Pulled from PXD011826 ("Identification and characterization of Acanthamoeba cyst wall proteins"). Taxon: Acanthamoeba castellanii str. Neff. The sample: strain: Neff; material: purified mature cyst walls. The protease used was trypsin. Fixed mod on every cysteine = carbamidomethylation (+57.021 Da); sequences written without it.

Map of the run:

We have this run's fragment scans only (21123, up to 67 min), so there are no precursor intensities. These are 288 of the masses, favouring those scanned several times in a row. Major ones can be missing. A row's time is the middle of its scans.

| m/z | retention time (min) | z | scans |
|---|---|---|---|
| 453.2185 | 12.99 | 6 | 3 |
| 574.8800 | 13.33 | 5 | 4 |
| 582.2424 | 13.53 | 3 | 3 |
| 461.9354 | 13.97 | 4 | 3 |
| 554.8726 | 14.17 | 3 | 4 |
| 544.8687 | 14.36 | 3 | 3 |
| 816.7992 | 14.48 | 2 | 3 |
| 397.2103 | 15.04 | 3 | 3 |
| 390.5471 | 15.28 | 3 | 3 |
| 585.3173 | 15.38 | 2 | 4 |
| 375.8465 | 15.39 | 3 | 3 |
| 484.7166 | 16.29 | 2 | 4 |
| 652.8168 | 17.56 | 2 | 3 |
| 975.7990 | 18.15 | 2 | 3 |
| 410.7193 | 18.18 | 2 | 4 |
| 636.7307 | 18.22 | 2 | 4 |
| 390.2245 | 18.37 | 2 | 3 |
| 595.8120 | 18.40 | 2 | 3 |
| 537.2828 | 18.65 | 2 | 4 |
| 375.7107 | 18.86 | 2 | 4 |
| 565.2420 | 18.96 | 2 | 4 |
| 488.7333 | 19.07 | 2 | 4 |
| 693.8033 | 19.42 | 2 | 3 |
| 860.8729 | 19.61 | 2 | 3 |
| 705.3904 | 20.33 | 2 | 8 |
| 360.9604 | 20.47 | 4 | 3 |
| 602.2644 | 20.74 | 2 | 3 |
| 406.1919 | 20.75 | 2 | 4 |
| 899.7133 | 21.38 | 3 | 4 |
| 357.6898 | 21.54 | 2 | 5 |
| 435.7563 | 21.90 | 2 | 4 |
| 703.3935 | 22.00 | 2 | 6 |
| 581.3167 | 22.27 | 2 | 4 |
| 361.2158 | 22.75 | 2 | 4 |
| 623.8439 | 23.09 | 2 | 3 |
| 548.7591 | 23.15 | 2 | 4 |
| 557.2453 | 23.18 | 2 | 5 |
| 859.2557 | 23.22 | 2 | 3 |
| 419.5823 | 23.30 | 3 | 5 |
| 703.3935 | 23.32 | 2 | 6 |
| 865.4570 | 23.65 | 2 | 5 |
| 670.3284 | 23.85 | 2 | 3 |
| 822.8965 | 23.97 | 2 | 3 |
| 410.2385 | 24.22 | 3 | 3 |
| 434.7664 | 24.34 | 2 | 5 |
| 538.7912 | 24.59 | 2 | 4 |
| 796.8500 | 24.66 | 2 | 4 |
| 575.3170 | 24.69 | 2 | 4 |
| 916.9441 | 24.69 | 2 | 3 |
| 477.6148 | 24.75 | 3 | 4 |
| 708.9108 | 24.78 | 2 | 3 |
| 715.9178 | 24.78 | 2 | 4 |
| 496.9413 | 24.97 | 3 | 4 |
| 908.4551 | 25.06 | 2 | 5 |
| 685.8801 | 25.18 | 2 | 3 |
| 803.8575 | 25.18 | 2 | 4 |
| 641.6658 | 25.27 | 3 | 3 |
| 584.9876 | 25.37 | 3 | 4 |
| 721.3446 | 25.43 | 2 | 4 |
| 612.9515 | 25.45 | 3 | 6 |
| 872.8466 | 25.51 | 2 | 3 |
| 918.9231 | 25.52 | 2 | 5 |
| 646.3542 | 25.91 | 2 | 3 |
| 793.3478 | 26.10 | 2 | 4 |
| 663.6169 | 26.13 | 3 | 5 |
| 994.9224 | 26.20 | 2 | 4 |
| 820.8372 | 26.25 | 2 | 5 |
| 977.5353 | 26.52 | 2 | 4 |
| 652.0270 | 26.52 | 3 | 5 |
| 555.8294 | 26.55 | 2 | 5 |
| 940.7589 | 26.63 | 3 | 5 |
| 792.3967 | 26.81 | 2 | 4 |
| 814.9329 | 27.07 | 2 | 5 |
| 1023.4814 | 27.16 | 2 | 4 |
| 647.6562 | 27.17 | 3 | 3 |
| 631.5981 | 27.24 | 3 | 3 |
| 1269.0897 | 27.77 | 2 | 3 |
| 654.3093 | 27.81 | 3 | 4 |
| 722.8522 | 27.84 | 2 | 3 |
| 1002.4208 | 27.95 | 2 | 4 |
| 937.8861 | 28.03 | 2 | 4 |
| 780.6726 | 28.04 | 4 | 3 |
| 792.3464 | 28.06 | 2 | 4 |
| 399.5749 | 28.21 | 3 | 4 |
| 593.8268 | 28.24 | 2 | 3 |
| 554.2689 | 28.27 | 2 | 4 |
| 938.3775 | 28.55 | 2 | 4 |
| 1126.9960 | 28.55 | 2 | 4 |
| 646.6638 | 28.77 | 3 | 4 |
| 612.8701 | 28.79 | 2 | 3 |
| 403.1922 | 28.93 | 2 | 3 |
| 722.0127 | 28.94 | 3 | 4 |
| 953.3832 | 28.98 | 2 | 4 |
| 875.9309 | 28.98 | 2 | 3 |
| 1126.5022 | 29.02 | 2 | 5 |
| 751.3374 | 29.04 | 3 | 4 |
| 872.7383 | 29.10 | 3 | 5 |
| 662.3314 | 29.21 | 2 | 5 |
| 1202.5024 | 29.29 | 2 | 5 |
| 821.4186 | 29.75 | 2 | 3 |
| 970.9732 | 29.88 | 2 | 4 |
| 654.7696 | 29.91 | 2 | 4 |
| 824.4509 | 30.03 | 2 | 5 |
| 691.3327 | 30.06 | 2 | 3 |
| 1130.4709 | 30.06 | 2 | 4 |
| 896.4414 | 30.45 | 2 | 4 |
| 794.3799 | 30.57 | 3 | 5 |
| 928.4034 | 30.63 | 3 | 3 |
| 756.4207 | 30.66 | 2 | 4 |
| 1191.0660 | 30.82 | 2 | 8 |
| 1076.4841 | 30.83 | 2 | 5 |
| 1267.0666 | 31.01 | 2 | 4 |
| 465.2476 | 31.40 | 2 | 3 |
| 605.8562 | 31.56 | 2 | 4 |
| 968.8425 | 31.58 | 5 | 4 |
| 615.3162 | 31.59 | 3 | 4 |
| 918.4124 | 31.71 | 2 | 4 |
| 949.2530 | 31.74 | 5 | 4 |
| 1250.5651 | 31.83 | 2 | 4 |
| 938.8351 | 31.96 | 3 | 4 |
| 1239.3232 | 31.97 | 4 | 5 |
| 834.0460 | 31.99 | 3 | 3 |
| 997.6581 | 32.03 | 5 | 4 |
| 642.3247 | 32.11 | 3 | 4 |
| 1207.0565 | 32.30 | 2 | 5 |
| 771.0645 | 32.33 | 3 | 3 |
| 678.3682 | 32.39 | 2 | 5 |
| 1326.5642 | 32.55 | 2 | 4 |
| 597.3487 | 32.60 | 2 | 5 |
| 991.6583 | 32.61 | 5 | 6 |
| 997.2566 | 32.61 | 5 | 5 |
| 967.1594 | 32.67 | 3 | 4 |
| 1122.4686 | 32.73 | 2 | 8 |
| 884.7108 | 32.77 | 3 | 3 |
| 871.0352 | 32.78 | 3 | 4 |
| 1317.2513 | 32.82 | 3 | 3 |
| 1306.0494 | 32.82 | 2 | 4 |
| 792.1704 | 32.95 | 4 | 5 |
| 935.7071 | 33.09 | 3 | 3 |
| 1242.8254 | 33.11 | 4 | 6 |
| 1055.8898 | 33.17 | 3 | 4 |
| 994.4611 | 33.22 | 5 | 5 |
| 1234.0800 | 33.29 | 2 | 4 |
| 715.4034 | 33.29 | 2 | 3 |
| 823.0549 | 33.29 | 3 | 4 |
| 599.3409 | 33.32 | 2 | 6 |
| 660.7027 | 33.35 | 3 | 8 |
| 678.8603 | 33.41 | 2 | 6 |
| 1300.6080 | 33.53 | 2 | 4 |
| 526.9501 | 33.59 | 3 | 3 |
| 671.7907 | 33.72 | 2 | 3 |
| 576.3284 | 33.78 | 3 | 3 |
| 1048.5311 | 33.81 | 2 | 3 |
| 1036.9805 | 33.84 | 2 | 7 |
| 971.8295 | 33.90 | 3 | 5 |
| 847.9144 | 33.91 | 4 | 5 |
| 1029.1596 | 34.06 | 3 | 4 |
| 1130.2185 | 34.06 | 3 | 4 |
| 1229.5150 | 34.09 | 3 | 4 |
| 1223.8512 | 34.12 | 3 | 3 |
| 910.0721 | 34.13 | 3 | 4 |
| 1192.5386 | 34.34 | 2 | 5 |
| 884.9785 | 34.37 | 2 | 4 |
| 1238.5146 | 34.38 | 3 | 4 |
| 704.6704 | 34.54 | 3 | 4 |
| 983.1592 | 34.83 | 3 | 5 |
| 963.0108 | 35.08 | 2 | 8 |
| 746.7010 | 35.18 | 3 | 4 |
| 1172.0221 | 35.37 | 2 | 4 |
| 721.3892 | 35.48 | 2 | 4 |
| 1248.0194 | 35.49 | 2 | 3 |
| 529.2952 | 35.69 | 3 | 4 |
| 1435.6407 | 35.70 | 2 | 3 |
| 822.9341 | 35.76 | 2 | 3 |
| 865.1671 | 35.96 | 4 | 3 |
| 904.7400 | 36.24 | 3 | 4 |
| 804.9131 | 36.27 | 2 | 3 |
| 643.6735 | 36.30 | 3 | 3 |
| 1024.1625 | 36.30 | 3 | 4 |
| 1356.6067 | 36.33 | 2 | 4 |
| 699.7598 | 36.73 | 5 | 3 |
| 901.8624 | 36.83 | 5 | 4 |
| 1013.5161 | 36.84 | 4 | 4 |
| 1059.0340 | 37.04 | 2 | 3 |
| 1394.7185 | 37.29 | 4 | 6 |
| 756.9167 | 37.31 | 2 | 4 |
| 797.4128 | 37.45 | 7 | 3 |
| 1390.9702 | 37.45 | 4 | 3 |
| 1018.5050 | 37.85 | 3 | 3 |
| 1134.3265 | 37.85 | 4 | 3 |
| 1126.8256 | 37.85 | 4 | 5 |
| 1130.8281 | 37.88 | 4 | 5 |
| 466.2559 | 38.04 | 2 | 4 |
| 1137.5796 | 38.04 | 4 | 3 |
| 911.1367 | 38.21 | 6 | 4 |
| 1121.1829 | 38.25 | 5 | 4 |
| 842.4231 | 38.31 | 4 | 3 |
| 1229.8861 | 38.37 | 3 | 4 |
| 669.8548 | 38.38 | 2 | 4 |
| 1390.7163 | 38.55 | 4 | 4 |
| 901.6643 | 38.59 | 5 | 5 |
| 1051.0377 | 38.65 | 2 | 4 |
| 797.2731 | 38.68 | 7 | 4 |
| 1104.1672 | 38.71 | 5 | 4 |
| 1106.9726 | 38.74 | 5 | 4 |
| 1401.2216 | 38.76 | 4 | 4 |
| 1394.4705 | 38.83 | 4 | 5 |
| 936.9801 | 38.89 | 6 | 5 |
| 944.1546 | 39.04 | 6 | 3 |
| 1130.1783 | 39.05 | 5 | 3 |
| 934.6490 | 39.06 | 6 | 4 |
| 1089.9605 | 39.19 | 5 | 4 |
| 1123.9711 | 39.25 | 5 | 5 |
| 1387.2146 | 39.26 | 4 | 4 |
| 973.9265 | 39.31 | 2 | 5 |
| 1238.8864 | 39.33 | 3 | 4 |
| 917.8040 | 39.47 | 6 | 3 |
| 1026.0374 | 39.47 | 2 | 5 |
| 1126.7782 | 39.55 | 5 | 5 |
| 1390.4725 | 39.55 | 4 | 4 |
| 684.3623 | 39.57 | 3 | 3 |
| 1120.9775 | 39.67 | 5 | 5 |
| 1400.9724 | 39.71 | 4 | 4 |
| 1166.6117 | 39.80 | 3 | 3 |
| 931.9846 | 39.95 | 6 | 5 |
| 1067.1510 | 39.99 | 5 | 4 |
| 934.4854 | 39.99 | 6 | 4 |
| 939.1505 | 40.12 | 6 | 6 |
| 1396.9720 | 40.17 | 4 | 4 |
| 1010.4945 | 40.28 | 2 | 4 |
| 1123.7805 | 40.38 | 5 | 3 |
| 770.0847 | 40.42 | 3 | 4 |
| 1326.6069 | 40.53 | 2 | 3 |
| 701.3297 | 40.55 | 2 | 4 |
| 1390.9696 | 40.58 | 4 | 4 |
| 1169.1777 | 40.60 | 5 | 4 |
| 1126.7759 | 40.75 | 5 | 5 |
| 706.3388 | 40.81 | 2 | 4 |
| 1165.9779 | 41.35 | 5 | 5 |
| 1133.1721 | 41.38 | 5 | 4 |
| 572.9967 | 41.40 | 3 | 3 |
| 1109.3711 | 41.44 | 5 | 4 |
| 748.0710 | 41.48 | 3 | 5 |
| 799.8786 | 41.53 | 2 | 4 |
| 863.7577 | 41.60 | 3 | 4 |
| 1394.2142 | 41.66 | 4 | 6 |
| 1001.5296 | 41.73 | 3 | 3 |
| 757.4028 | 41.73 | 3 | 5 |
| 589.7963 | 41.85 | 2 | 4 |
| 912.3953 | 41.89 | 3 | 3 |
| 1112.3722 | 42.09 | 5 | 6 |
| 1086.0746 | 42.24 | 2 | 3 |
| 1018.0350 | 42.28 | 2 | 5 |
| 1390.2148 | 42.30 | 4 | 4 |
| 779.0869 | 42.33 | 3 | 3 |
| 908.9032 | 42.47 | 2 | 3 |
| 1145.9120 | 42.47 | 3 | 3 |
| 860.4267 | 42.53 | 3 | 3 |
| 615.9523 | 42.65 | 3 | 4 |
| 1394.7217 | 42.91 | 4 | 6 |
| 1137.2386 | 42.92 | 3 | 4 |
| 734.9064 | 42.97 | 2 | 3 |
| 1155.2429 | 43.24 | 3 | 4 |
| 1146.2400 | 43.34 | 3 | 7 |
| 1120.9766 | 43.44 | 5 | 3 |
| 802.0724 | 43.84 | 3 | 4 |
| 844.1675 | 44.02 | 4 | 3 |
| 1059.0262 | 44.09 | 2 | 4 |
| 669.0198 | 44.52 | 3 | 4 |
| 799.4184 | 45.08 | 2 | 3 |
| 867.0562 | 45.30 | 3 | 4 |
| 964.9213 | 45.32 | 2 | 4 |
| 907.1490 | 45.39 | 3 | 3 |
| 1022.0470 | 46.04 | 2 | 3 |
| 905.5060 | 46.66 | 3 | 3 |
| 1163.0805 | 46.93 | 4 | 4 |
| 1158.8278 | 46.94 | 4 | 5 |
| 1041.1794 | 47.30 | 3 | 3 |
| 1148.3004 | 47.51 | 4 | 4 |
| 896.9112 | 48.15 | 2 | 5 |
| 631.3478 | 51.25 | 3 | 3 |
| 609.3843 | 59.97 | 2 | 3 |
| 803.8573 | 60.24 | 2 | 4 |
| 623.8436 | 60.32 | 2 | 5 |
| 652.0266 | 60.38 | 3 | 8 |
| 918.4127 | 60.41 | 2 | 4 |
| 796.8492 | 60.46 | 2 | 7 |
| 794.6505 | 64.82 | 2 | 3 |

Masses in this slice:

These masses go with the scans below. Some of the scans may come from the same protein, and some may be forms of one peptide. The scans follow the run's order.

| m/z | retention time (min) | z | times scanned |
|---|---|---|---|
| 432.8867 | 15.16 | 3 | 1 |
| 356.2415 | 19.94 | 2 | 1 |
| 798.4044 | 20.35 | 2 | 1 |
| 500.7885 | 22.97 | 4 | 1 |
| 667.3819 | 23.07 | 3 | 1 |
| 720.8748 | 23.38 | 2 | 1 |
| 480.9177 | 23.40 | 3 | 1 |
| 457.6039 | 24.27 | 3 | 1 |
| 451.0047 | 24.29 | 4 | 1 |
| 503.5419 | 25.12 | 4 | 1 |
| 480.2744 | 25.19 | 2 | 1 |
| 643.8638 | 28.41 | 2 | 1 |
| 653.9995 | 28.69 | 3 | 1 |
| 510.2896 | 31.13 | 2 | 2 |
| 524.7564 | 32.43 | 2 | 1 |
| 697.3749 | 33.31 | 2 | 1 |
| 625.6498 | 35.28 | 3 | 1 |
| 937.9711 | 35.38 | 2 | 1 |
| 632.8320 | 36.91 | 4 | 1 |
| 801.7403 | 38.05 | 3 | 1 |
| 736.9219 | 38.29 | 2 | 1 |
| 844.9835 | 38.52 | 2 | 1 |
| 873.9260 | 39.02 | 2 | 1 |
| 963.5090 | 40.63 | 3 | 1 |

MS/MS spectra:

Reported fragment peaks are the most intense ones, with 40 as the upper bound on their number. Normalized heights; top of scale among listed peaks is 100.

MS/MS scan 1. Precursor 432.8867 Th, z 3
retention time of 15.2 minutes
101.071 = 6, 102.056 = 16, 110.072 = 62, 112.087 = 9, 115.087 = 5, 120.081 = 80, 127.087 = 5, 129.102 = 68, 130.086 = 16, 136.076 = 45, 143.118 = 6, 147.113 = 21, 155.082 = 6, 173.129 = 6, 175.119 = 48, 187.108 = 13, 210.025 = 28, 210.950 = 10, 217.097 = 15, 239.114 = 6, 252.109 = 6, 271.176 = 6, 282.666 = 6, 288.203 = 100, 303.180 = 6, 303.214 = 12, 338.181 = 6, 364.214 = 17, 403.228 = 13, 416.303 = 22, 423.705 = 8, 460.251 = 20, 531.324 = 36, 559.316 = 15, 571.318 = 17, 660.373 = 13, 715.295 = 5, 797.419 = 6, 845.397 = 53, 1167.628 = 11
Labelled peaks: 175.12 is y1, 288.20 is y2, 403.23 is y3, 460.25 is y4, 559.32 is y5, 660.37 is y6, 797.42 is y7, 271.18 is y2-NH3, 239.11 is internal HT, 252.11 is internal NH, 338.18 is internal HTV, 110.07 is imm H, 112.09 is imm R-NH3, 120.08 is imm F
Call: FNHTHTVGDLR 0.99

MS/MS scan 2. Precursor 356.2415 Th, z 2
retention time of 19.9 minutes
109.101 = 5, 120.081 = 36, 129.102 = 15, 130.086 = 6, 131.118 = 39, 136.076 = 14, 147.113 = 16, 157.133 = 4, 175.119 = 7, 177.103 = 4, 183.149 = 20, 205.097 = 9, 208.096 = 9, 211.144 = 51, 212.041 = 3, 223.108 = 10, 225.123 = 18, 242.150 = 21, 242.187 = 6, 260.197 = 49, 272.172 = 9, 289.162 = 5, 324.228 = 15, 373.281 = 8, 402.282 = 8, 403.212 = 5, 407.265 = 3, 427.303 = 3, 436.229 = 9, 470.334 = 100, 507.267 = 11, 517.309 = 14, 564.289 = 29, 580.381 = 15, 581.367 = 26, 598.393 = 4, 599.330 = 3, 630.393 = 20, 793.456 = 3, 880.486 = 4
Labelled peaks: 147.11 is y1, 260.20 is y2, 373.28 is y3, 470.33 is y4, 242.15 is b3, 129.10 is y1-H2O, 130.09 is y1-NH3, 242.19 is y2-H2O, 157.13 is a2, 324.23 is internal PLL
Call: ALGPLLK 0.45; AIGPLLK 0.45
Apparently also in the isolation window: LASYLDKVR (3+), giving 175.12 is y1, 402.28 is y3, 517.31 is y4, 630.39 is y5, 793.46 is y6, 880.49 is y7

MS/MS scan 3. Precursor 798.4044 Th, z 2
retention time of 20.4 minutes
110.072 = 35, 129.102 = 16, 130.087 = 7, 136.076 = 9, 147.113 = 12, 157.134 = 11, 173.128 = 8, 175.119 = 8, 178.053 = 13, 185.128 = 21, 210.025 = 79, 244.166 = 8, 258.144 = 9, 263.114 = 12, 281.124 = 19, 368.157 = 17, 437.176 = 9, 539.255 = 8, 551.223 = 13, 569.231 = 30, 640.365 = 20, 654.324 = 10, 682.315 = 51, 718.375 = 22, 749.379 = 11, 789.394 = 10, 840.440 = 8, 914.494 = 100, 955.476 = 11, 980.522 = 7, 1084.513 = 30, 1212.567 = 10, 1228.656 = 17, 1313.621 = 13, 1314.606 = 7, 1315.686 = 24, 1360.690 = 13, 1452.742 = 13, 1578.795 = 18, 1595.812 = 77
Labelled peaks: 147.11 is y1, 718.38 is y6, 914.49 is y8, 1228.66 is y11, 1315.69 is y12, 1452.74 is y13, 281.12 is b2, 368.16 is b3, 569.23 is b5, 682.32 is b6, 129.10 is y1-H2O, 130.09 is y1-NH3, 258.14 is y2-NH3, 263.11 is b2-H2O, 437.18 is b4-H2O, 551.22 is b5-H2O, 654.32 is a6, 789.39 is precursor-H2O^2+, 1595.81 is precursor, 110.07 is imm H
Call: [Acetyl]-THSSNIPVSDQLQK 0.99

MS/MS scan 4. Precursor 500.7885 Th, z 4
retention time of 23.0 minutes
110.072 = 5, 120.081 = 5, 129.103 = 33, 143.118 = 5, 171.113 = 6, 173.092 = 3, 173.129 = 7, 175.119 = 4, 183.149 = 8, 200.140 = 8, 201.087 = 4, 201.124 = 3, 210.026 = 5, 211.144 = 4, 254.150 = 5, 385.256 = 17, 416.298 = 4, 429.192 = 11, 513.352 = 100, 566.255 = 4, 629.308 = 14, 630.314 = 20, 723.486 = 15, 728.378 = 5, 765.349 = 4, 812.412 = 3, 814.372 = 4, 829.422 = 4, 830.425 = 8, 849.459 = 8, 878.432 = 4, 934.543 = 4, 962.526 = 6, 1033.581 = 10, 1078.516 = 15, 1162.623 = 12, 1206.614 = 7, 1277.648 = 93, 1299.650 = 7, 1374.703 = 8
Labelled peaks: 416.30 is y3, 513.35 is y4, 723.49 is y6, 200.14 is b2, 849.46 is b8, 1033.58 is b10, 1162.62 is b11, 1277.65 is b12, 1374.70 is b13, 129.10 is y1-H2O, 254.15 is b3-NH3, 173.09 is internal AE-CO, 183.15 is internal PL-CO, 201.09 is internal AE, 211.14 is internal PL, 110.07 is imm H
Call: AKAELAQHLAEDPLPLRK 0.99

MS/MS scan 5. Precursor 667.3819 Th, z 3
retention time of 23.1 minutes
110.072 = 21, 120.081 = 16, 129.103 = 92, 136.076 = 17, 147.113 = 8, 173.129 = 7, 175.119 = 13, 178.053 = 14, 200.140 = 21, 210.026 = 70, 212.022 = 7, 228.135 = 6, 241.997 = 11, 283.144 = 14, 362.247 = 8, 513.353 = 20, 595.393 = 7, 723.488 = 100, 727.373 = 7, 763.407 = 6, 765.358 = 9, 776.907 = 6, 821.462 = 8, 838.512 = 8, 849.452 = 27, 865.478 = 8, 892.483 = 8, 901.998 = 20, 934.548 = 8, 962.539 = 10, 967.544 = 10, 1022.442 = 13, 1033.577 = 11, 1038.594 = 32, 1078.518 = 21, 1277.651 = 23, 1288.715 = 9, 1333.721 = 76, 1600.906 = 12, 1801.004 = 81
The same neutral mass as scan 4, in a different charge state and at about the same time. The peaks in common include that scan's b2, b8, b10, b12, y4 and y6.
Labelled peaks: 147.11 is y1, 513.35 is y4, 723.49 is y6, 362.25 is y6^2+, 838.51 is y7, 967.54 is y8, 1038.59 is y9, 1288.72 is y11, 1600.91 is y14, 865.48 is y15^2+, 1801.00 is y16, 200.14 is b2, 849.45 is b8, 962.54 is b9, 1033.58 is b10, 1277.65 is b12, 129.10 is y1-H2O, 892.48 is y16-NH3^2+, 821.46 is a8, 934.55 is a9, 110.07 is imm H
Call: AKAELAQHLAEDPLPLRK 0.99

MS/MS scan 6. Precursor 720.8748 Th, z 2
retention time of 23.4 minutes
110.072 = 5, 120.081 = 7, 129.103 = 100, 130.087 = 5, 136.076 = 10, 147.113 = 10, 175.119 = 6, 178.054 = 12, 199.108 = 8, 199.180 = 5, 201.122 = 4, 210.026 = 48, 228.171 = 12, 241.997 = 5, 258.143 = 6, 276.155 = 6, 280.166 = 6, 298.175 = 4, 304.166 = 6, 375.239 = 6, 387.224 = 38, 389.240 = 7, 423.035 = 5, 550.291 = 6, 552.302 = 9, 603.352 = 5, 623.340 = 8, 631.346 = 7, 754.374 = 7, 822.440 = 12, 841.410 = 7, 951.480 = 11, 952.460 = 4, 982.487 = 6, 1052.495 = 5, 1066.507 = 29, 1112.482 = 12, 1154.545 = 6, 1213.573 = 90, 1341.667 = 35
Labelled peaks: 147.11 is y1, 276.16 is y2, 389.24 is y3, 552.30 is y4, 623.34 is y5, 822.44 is y7, 951.48 is y8, 1066.51 is y9, 1213.57 is y10, 1341.67 is y11, 228.17 is b2, 375.24 is b3, 129.10 is y1-H2O, 130.09 is y1-NH3, 258.14 is y2-H2O, 120.08 is imm F, 136.08 is imm Y
Call: VKFDEAQAYLEK 0.99

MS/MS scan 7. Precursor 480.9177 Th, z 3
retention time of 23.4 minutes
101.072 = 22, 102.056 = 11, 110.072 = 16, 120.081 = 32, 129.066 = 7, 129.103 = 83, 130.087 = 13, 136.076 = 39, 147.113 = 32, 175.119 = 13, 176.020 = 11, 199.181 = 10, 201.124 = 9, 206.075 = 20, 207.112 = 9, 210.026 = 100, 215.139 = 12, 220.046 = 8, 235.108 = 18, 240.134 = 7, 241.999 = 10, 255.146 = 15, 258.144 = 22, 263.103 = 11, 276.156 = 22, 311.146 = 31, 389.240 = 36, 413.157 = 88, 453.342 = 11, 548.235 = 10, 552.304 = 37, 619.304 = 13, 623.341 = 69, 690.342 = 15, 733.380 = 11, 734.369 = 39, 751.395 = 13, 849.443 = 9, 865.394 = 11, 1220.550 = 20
The same neutral mass as scan 6, in a different charge state and at about the same time. Recurring here: scan 6's y1, y2, y3, y4 and y5.
Labelled peaks: 147.11 is y1, 276.16 is y2, 389.24 is y3, 552.30 is y4, 623.34 is y5, 751.40 is y6, 619.30 is b5, 690.34 is b6, 129.10 is y1-H2O, 130.09 is y1-NH3, 258.14 is y2-H2O, 734.37 is y6-NH3, 207.11 is internal AY-CO, 235.11 is internal AY, 263.10 is internal FD, 101.07 is imm Q, 102.06 is imm E, 120.08 is imm F, 136.08 is imm Y
Call: VKFDEAQAYLEK 0.99

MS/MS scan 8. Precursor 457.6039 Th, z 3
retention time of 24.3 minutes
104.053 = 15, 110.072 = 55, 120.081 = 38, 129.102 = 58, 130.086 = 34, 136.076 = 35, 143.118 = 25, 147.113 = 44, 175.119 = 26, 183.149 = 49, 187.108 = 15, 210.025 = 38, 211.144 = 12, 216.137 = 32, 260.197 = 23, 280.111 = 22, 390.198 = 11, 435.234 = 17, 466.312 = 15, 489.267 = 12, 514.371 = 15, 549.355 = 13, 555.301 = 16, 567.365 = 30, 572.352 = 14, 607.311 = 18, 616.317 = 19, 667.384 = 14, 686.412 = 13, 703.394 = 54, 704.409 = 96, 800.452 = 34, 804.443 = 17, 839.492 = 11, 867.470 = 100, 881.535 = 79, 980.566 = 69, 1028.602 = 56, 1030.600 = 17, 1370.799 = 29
Labelled peaks: 147.11 is y1, 667.38 is y5, 804.44 is y6, 466.31 is b4, 567.37 is b5, 704.41 is b6, 867.47 is b7, 980.57 is b8, 129.10 is y1-H2O, 130.09 is y1-NH3, 120.08 is b2-NH3^2+, 549.36 is b5-H2O, 686.41 is b6-H2O, 839.49 is a7, 1370.80 is precursor, 183.15 is internal PL-CO, 211.14 is internal PL, 104.05 is imm M, 110.07 is imm H, 136.08 is imm Y
Call: RVPLTHYLIMK 0.98

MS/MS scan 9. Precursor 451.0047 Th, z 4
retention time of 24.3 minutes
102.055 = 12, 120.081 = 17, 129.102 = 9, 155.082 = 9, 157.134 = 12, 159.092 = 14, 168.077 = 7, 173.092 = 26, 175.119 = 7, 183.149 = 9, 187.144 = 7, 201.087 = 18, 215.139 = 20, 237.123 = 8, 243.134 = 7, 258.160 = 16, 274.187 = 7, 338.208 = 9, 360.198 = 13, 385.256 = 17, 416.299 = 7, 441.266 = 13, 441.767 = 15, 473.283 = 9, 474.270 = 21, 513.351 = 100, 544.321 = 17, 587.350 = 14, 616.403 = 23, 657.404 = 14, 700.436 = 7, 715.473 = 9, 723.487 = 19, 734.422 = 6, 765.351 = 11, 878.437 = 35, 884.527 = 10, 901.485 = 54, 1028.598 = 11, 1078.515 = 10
Relative to scan 5, this peptide measures about 199.13 Da lighter. Recurring here: that scan's y4 and y6. Moved by the same mass: that scan's b12 to 1078.52 (b10 here).
Labelled peaks: 416.30 is y3, 513.35 is y4, 723.49 is y6, 201.09 is b2, 1078.52 is b10, 129.10 is y1-H2O, 173.09 is a2, 102.06 is imm E
Call: AELAQHLAEDPLPLRK 0.90

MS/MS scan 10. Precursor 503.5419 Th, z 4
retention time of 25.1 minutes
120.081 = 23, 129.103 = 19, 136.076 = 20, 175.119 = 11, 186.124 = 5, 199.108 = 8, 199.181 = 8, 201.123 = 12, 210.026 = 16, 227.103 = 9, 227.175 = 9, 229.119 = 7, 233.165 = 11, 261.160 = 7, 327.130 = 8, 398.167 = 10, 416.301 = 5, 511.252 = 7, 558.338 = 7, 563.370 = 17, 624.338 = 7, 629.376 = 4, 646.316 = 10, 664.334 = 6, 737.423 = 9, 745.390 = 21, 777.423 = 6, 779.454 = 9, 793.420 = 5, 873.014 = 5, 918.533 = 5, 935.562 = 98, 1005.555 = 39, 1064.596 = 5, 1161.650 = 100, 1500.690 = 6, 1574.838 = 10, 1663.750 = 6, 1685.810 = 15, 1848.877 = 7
Labelled peaks: 175.12 is y1, 935.56 is y9, 1064.60 is y10, 1161.65 is y11, 1574.84 is y15, 227.18 is b2, 737.42 is b7, 918.53 is y9-NH3, 199.18 is a2, 186.12 is internal GK, 199.11 is internal PE-CO, 227.10 is internal PE, 327.13 is internal PND, 398.17 is internal PNDA, 511.25 is internal PNDAI
Call: LLLPNDAIPEPAGKPPGRR 0.90

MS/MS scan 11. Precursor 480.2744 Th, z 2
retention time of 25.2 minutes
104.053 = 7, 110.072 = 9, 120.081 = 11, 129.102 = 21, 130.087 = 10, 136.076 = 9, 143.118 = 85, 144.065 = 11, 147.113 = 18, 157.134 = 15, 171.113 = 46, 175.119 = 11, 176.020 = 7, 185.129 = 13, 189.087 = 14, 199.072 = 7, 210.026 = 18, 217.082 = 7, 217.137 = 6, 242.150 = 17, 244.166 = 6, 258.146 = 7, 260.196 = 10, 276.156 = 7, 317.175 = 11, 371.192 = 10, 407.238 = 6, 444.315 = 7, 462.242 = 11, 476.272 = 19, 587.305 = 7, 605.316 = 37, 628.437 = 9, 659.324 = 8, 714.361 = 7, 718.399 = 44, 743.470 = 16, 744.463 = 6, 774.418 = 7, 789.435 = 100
Labelled peaks: 147.11 is y1, 276.16 is y2, 476.27 is y4, 605.32 is y5, 718.40 is y6, 789.44 is y7, 171.11 is b2, 242.15 is b3, 129.10 is y1-H2O, 130.09 is y1-NH3, 258.15 is y2-H2O, 587.31 is y5-H2O, 143.12 is a2, 157.13 is internal LA-CO, 185.13 is internal LA, 189.09 is internal ES-CO, 199.07 is internal ES-H2O, 217.08 is internal ES
Call: GLALESLEK 0.99

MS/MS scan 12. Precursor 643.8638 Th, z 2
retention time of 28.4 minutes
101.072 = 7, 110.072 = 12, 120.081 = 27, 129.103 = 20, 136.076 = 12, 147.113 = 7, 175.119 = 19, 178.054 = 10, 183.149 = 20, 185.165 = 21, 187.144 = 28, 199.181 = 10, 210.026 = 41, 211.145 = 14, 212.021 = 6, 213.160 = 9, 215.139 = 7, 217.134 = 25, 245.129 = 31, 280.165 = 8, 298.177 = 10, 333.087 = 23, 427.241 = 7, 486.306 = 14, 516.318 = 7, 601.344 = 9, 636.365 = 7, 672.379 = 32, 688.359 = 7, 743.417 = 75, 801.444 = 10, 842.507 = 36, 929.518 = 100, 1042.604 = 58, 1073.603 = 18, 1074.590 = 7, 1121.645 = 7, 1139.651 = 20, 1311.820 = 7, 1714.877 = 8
Labelled peaks: 175.12 is y1, 601.34 is y5, 672.38 is y6, 743.42 is y7, 929.52 is y9, 1042.60 is y10, 1139.65 is y11, 245.13 is b2, 1121.65 is y11-H2O, 217.13 is a2, 183.15 is internal PL-CO, 211.15 is internal PL, 280.17 is internal PLS-H2O, 298.18 is internal PLS, 101.07 is imm Q, 120.08 is imm F
Call: FPLSVAAQNALR 0.99

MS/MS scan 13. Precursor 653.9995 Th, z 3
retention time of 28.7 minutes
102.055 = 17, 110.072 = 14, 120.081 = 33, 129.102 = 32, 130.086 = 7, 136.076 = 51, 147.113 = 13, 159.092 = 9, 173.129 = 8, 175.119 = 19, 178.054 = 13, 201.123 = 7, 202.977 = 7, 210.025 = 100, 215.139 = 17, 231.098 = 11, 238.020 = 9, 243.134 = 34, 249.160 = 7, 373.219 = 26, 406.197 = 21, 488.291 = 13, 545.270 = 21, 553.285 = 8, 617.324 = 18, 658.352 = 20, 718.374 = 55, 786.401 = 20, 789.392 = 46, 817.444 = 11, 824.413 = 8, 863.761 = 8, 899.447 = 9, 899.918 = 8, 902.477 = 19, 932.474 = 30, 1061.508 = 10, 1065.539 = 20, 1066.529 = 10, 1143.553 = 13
Labelled peaks: 175.12 is y1, 617.32 is y5, 718.37 is y6, 817.44 is y7, 932.47 is y8, 1061.51 is y9, 786.40 is b8, 1143.55 is b11, 120.08 is b3-H2O^2+, 102.06 is imm E
Call: AGKLEASELEDVTEEAIR 0.90

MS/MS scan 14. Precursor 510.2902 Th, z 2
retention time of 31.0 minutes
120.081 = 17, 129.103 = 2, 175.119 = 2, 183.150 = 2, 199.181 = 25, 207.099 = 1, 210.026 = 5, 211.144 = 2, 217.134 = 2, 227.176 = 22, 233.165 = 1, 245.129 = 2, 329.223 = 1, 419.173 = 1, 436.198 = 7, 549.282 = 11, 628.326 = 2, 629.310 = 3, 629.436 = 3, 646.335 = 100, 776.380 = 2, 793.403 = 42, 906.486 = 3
Labelled peaks: 175.12 is y1, 436.20 is y3, 549.28 is y4, 646.34 is y5, 793.40 is y6, 906.49 is y7, 227.18 is b2, 419.17 is y3-NH3, 628.33 is y5-H2O, 629.31 is y5-NH3, 776.38 is y6-NH3, 199.18 is a2, 183.15 is internal PL-CO, 211.14 is internal PL, 217.13 is internal FP-CO, 245.13 is internal FP, 120.08 is imm F
Call: LLFPLTCR 0.99

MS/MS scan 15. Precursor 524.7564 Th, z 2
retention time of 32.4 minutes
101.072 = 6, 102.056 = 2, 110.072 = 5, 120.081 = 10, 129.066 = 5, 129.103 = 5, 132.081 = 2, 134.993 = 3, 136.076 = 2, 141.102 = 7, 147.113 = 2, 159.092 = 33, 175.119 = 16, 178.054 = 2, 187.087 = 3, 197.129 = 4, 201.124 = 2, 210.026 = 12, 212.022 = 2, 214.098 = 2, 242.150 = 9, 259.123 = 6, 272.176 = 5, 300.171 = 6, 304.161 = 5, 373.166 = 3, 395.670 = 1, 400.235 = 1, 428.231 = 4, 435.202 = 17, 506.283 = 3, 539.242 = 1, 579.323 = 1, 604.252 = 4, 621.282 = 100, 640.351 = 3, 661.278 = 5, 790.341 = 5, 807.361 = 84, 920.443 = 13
Labelled peaks: 175.12 is y1, 304.16 is y2, 435.20 is y3, 621.28 is y4, 807.36 is y5, 920.44 is y6, 129.07 is b2, 242.15 is b3, 428.23 is b4, 604.25 is y4-NH3, 790.34 is y5-NH3, 395.67 is y5-NH3^2+, 101.07 is a2, 400.24 is a4, 272.18 is internal LW-CO, 300.17 is internal LW, 373.17 is internal WW, 102.06 is imm E, 159.09 is imm W
Call: GALWWMER 0.60; GAIWWMER 0.35

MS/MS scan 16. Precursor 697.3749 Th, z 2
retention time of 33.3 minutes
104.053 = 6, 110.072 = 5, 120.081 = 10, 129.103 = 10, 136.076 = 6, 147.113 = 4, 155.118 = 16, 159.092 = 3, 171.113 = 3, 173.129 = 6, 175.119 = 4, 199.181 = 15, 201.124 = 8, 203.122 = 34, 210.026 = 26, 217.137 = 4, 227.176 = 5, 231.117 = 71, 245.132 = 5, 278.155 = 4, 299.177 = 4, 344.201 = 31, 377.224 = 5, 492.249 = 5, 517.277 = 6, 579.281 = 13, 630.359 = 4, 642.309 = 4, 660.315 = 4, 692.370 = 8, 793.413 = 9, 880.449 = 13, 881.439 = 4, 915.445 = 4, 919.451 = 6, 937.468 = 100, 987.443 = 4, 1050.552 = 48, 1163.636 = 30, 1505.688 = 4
Labelled peaks: 147.11 is y1, 278.16 is y2, 377.22 is y3, 492.25 is y4, 579.28 is y5, 692.37 is y6, 793.41 is y7, 880.45 is y8, 937.47 is y9, 1050.55 is y10, 1163.64 is y11, 231.12 is b2, 344.20 is b3, 129.10 is y1-H2O, 919.45 is y9-H2O, 203.12 is a2, 171.11 is internal IG, 173.13 is internal IS-CO, 199.18 is internal LI-CO, 201.12 is internal IS, 217.14 is internal ML-CO, 227.18 is internal LI, 245.13 is internal ML, 104.05 is imm M
Call: VMLIGSTISDVMK 0.99

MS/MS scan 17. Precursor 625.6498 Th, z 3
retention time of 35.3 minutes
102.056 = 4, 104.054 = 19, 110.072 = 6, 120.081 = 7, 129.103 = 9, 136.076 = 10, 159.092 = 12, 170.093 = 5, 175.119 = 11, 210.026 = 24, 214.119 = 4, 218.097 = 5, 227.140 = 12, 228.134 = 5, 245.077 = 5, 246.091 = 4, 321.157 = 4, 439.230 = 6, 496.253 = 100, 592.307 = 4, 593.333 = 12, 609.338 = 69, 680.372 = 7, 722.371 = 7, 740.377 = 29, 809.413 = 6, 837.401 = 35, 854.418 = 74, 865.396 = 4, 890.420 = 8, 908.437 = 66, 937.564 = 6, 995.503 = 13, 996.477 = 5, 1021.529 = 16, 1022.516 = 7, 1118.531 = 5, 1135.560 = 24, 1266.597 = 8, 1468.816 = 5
Labelled peaks: 175.12 is y1, 439.23 is y3, 496.25 is y4, 609.34 is y5, 740.38 is y6, 854.42 is y7, 159.09 is b3^2+, 593.33 is b5, 722.37 is b6, 837.40 is b7, 908.44 is b8, 1021.53 is b9, 1135.56 is b10, 1266.60 is b11, 321.16 is y2-NH3, 592.31 is y5-NH3, 890.42 is b8-H2O, 1118.53 is b10-NH3, 218.10 is internal NM-CO, 228.13 is internal IN, 245.08 is internal ED, 246.09 is internal NM, 102.06 is imm E, 104.05 is imm M, 136.08 is imm Y
Call: KSTYIEDAINMLGTYR 0.99

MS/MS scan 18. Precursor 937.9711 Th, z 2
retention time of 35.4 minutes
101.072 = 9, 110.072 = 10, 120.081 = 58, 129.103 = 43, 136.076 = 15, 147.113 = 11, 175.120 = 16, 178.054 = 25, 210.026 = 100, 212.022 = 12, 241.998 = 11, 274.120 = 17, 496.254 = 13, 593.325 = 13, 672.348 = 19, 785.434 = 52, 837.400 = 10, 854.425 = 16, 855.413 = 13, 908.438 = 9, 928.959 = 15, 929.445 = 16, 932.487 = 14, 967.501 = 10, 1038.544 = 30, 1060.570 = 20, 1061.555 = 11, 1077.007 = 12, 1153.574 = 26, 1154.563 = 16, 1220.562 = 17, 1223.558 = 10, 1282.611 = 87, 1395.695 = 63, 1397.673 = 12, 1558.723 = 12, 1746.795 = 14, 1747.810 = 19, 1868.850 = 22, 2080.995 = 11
Same neutral mass as scan 17, at another charge and at about the same time. Shared peaks include that scan's b5, b7, b8, y1, y4 and y7.
Labelled peaks: 175.12 is y1, 496.25 is y4, 854.43 is y7, 967.50 is y8, 1038.54 is y9, 1153.57 is y10, 1282.61 is y11, 1395.70 is y12, 593.33 is b5, 837.40 is b7, 908.44 is b8, 928.96 is precursor-H2O^2+, 929.45 is precursor-NH3^2+, 136.08 is imm Y
Call: KSTYIEDAINMLGTYR 0.99

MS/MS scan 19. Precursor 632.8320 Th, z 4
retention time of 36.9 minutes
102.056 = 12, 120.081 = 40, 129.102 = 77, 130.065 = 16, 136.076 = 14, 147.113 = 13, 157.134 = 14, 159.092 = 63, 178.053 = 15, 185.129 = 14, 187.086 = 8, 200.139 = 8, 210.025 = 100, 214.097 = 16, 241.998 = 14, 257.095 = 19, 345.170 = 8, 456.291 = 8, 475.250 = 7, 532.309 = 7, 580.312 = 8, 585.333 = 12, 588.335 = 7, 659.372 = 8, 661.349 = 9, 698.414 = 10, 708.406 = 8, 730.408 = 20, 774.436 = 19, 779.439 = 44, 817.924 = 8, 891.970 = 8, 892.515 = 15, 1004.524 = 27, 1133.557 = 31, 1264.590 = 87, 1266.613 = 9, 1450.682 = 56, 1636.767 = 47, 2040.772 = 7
Labelled peaks: 147.11 is y1, 532.31 is y4, 661.35 is y5, 774.44 is y6, 1004.52 is y8, 1133.56 is y9, 1264.59 is y10, 1450.68 is y11, 1636.77 is y12, 200.14 is b2, 708.41 is b8, 779.44 is b9, 892.52 is b10, 129.10 is y1-H2O, 157.13 is internal AI-CO, 185.13 is internal AI, 102.06 is imm E, 159.09 is imm W
Call: AKPGSPLGAIWWMETELEEQKK 0.90

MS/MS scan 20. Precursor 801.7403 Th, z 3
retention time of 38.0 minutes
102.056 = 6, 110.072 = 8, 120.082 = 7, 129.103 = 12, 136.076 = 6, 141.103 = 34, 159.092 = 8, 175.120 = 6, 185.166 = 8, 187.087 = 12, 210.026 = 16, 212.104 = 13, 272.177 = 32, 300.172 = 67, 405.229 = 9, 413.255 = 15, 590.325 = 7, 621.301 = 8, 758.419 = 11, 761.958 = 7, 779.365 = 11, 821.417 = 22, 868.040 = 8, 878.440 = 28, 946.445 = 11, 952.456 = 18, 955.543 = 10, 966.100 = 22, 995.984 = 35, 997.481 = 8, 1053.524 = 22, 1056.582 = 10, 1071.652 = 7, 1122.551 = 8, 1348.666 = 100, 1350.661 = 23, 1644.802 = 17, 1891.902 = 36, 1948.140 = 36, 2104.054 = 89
Labelled peaks: 175.12 is y1, 405.23 is y3, 621.30 is y5, 821.42 is y7, 952.46 is y8, 1122.55 is y10, 1348.67 is y12, 1891.90 is y17, 946.45 is y17^2+, 995.98 is y18^2+, 2104.05 is y19, 300.17 is b2, 413.26 is b3, 1644.80 is y15-NH3, 272.18 is a2, 102.06 is imm E, 159.09 is imm W
Call: LWLVDDQGKPEGLMSLTDVMR 0.99

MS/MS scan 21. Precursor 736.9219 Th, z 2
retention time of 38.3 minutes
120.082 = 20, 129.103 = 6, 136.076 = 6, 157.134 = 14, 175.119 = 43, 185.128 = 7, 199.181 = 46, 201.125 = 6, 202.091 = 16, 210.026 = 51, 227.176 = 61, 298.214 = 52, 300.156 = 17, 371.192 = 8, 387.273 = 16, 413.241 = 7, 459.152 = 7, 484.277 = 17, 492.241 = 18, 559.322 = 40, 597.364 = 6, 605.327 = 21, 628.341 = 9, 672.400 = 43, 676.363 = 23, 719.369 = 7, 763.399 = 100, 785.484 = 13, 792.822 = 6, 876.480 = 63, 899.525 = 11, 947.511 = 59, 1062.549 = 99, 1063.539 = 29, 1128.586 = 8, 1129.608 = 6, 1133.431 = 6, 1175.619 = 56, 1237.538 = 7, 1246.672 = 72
Labelled peaks: 175.12 is y1, 492.24 is y4, 605.33 is y5, 676.36 is y6, 763.40 is y7, 876.48 is y8, 947.51 is y9, 1062.55 is y10, 1175.62 is y11, 1246.67 is y12, 227.18 is b2, 298.21 is b3, 597.36 is b6, 199.18 is a2, 157.13 is internal LA-CO, 185.13 is internal LA, 201.13 is internal LS, 300.16 is internal ALD, 371.19 is internal ALDA, 413.24 is internal LALD
Call: ILALDALSALTTDR 0.99

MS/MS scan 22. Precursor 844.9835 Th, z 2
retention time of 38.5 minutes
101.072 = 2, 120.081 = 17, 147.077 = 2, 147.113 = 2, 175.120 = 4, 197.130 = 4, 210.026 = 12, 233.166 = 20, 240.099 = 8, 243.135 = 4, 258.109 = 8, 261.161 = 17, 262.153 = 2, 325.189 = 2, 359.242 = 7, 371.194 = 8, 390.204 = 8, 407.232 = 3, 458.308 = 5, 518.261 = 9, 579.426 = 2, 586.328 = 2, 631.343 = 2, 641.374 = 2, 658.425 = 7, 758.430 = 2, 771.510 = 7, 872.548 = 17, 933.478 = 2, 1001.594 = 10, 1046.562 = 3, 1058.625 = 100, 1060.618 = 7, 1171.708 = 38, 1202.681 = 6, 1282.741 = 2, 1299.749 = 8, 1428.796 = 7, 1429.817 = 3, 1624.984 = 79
Labelled peaks: 175.12 is y1, 359.24 is y3, 458.31 is y4, 658.43 is y6, 771.51 is y7, 872.55 is y8, 1001.59 is y9, 1058.63 is y10, 1171.71 is y11, 1299.75 is y12, 1428.80 is y13, 261.16 is b2, 390.20 is b3, 518.26 is b4, 631.34 is b5, 1282.74 is y12-NH3, 641.37 is y12-H2O^2+, 233.17 is a2, 240.10 is internal EQ-H2O, 243.14 is internal LE, 258.11 is internal EQ, 371.19 is internal LEQ, 101.07 is imm Q, 120.08 is imm F
Call: FLEQIGETLTVVALR 0.99

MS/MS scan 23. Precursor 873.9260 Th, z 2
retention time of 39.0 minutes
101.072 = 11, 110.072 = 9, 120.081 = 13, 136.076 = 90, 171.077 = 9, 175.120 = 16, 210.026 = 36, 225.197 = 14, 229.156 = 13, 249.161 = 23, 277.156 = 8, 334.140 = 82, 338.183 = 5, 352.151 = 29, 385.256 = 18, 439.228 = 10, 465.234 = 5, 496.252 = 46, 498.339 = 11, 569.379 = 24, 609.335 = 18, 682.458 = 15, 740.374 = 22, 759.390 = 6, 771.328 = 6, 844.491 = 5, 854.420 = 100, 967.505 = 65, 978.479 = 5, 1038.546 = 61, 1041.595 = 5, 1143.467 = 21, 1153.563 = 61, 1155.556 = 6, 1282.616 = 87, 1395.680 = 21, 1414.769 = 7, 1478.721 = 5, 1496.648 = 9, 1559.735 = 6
Relative to scan 17, the neutral mass is about 128.09 Da lighter. The peaks in common include that scan's y1, y3, y4, y5, y6 and y7. Moved by the same mass: that scan's b5 to 465.23 (b4 here).
Labelled peaks: 175.12 is y1, 338.18 is y2, 439.23 is y3, 496.25 is y4, 609.34 is y5, 740.37 is y6, 854.42 is y7, 967.51 is y8, 1038.55 is y9, 1153.56 is y10, 1282.62 is y11, 1395.68 is y12, 352.15 is b3, 465.23 is b4, 171.08 is b2-H2O, 334.14 is b3-H2O, 249.16 is internal YI-CO, 277.16 is internal YI, 136.08 is imm Y
Call: STYIEDAINMLGTYR 0.99

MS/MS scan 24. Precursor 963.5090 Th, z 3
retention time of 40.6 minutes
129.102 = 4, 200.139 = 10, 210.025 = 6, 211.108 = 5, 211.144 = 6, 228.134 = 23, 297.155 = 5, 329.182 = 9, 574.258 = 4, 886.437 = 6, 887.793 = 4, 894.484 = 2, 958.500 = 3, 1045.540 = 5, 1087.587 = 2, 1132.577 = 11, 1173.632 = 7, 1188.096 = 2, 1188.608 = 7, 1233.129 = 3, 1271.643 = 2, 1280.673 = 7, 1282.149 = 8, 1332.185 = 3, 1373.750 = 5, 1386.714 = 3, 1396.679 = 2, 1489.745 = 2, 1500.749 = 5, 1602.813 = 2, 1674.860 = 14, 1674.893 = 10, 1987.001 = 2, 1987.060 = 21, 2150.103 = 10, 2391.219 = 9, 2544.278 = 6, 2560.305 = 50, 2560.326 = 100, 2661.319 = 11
Labelled peaks: 1045.54 is y9, 1173.63 is y10, 1373.75 is y12, 1674.89 is y15, 894.48 is y16^2+, 958.50 is y17^2+, 1987.06 is y18, 2150.10 is y19, 1132.58 is y20^2+, 2560.33 is y23, 1280.67 is y23^2+, 2661.32 is y24, 887.79 is y24^3+, 228.13 is b2, 329.18 is b3, 1188.10 is y21-NH3^2+, 1271.64 is y23-H2O^2+, 211.11 is b2-NH3, 200.14 is a2, 297.16 is internal PAQ, 574.26 is internal PAQNY
Call: NLTPAQNYAQISVDTVKETVELVEAR 0.90

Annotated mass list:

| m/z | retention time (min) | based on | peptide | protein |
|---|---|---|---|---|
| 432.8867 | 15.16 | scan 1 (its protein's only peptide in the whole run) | FNHTHTVGDLR | SEP domain containing protein (L8GJV6) (rests on one peptide) |
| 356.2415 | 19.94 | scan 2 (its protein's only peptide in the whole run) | ALGPLLK (I or L uncertain) | HEAT repeat domain containing protein (L8HDT8) (rests on one peptide) |
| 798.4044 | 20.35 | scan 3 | [Acetyl]-THSSNIPVSDQLQK | Twinfilin (L8GS07) |
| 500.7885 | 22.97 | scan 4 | AKAELAQHLAEDPLPLRK | TolAlike protein (L8GVG0) |
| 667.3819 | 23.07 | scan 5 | AKAELAQHLAEDPLPLRK | TolAlike protein (L8GVG0) |
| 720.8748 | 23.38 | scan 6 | VKFDEAQAYLEK | TolAlike protein (L8GVG0) |
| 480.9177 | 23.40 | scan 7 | VKFDEAQAYLEK | TolAlike protein (L8GVG0) |
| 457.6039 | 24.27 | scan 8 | RVPLTHYLIMK | TolAlike protein (L8GVG0) |
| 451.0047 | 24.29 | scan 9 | AELAQHLAEDPLPLRK | TolAlike protein (L8GVG0) |
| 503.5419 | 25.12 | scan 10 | LLLPNDAIPEPAGKPPGRR | CBS domain containing protein (L8GJM0) |
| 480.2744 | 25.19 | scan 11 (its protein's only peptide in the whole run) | GLALESLEK | Stressinducible protein STI1-like, putative (L8HEG7) (rests on one peptide) |
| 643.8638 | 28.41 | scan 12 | FPLSVAAQNALR | Twinfilin (L8GS07) |
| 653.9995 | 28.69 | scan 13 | AGKLEASELEDVTEEAIR | Twinfilin (L8GS07) |
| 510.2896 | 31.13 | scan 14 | LLFPLTCR | CBS domain containing protein (L8GJM0) |
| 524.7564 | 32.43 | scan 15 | GALWWMER (I or L uncertain) | TolAlike protein (L8GVG0) |
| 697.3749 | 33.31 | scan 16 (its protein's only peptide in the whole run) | VMLIGSTISDVMK | Ubiquitin-like domain-containing protein (L8GIV5) (rests on one peptide) |
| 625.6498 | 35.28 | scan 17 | KSTYIEDAINMLGTYR | CBS domain containing protein (L8GJM0) |
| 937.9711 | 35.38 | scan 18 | KSTYIEDAINMLGTYR | CBS domain containing protein (L8GJM0) |
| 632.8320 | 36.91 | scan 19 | AKPGSPLGAIWWMETELEEQKK | a variant or close relative of TolAlike protein (L8GVG0) |
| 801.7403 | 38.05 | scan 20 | LWLVDDQGKPEGLMSLTDVMR | CBS domain containing protein (L8GJM0) |
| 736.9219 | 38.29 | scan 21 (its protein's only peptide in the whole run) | ILALDALSALTTDR | HECT-type E3 ubiquitin transferase (L8H3W1) (rests on one peptide) |
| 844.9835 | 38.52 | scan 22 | FLEQIGETLTVVALR | a variant or close relative of TolAlike protein (L8GVG0) |
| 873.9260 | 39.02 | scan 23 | STYIEDAINMLGTYR | CBS domain containing protein (L8GJM0) |
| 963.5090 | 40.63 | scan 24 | NLTPAQNYAQISVDTVKETVELVEAR | Twinfilin (L8GS07) |

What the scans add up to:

- Scans 3, 12, 13 and 24: 4 peptides of Twinfilin (ACA1_275770, L8GS07). These scans cover residues 2-15, 178-215 and 293-310 of its 343 residues.
- Scans 4, 5, 6, 7, 8, 9, 15, 19 and 22: 7 peptides of TolAlike protein (ACA1_224400, L8GVG0) or of its close relatives.
- Scans 10, 14, 17, 18, 20 and 23: 5 peptides of CBS domain containing protein (ACA1_147740, L8GJM0). These scans cover residues 271-294 and 298-337 of its 353 residues.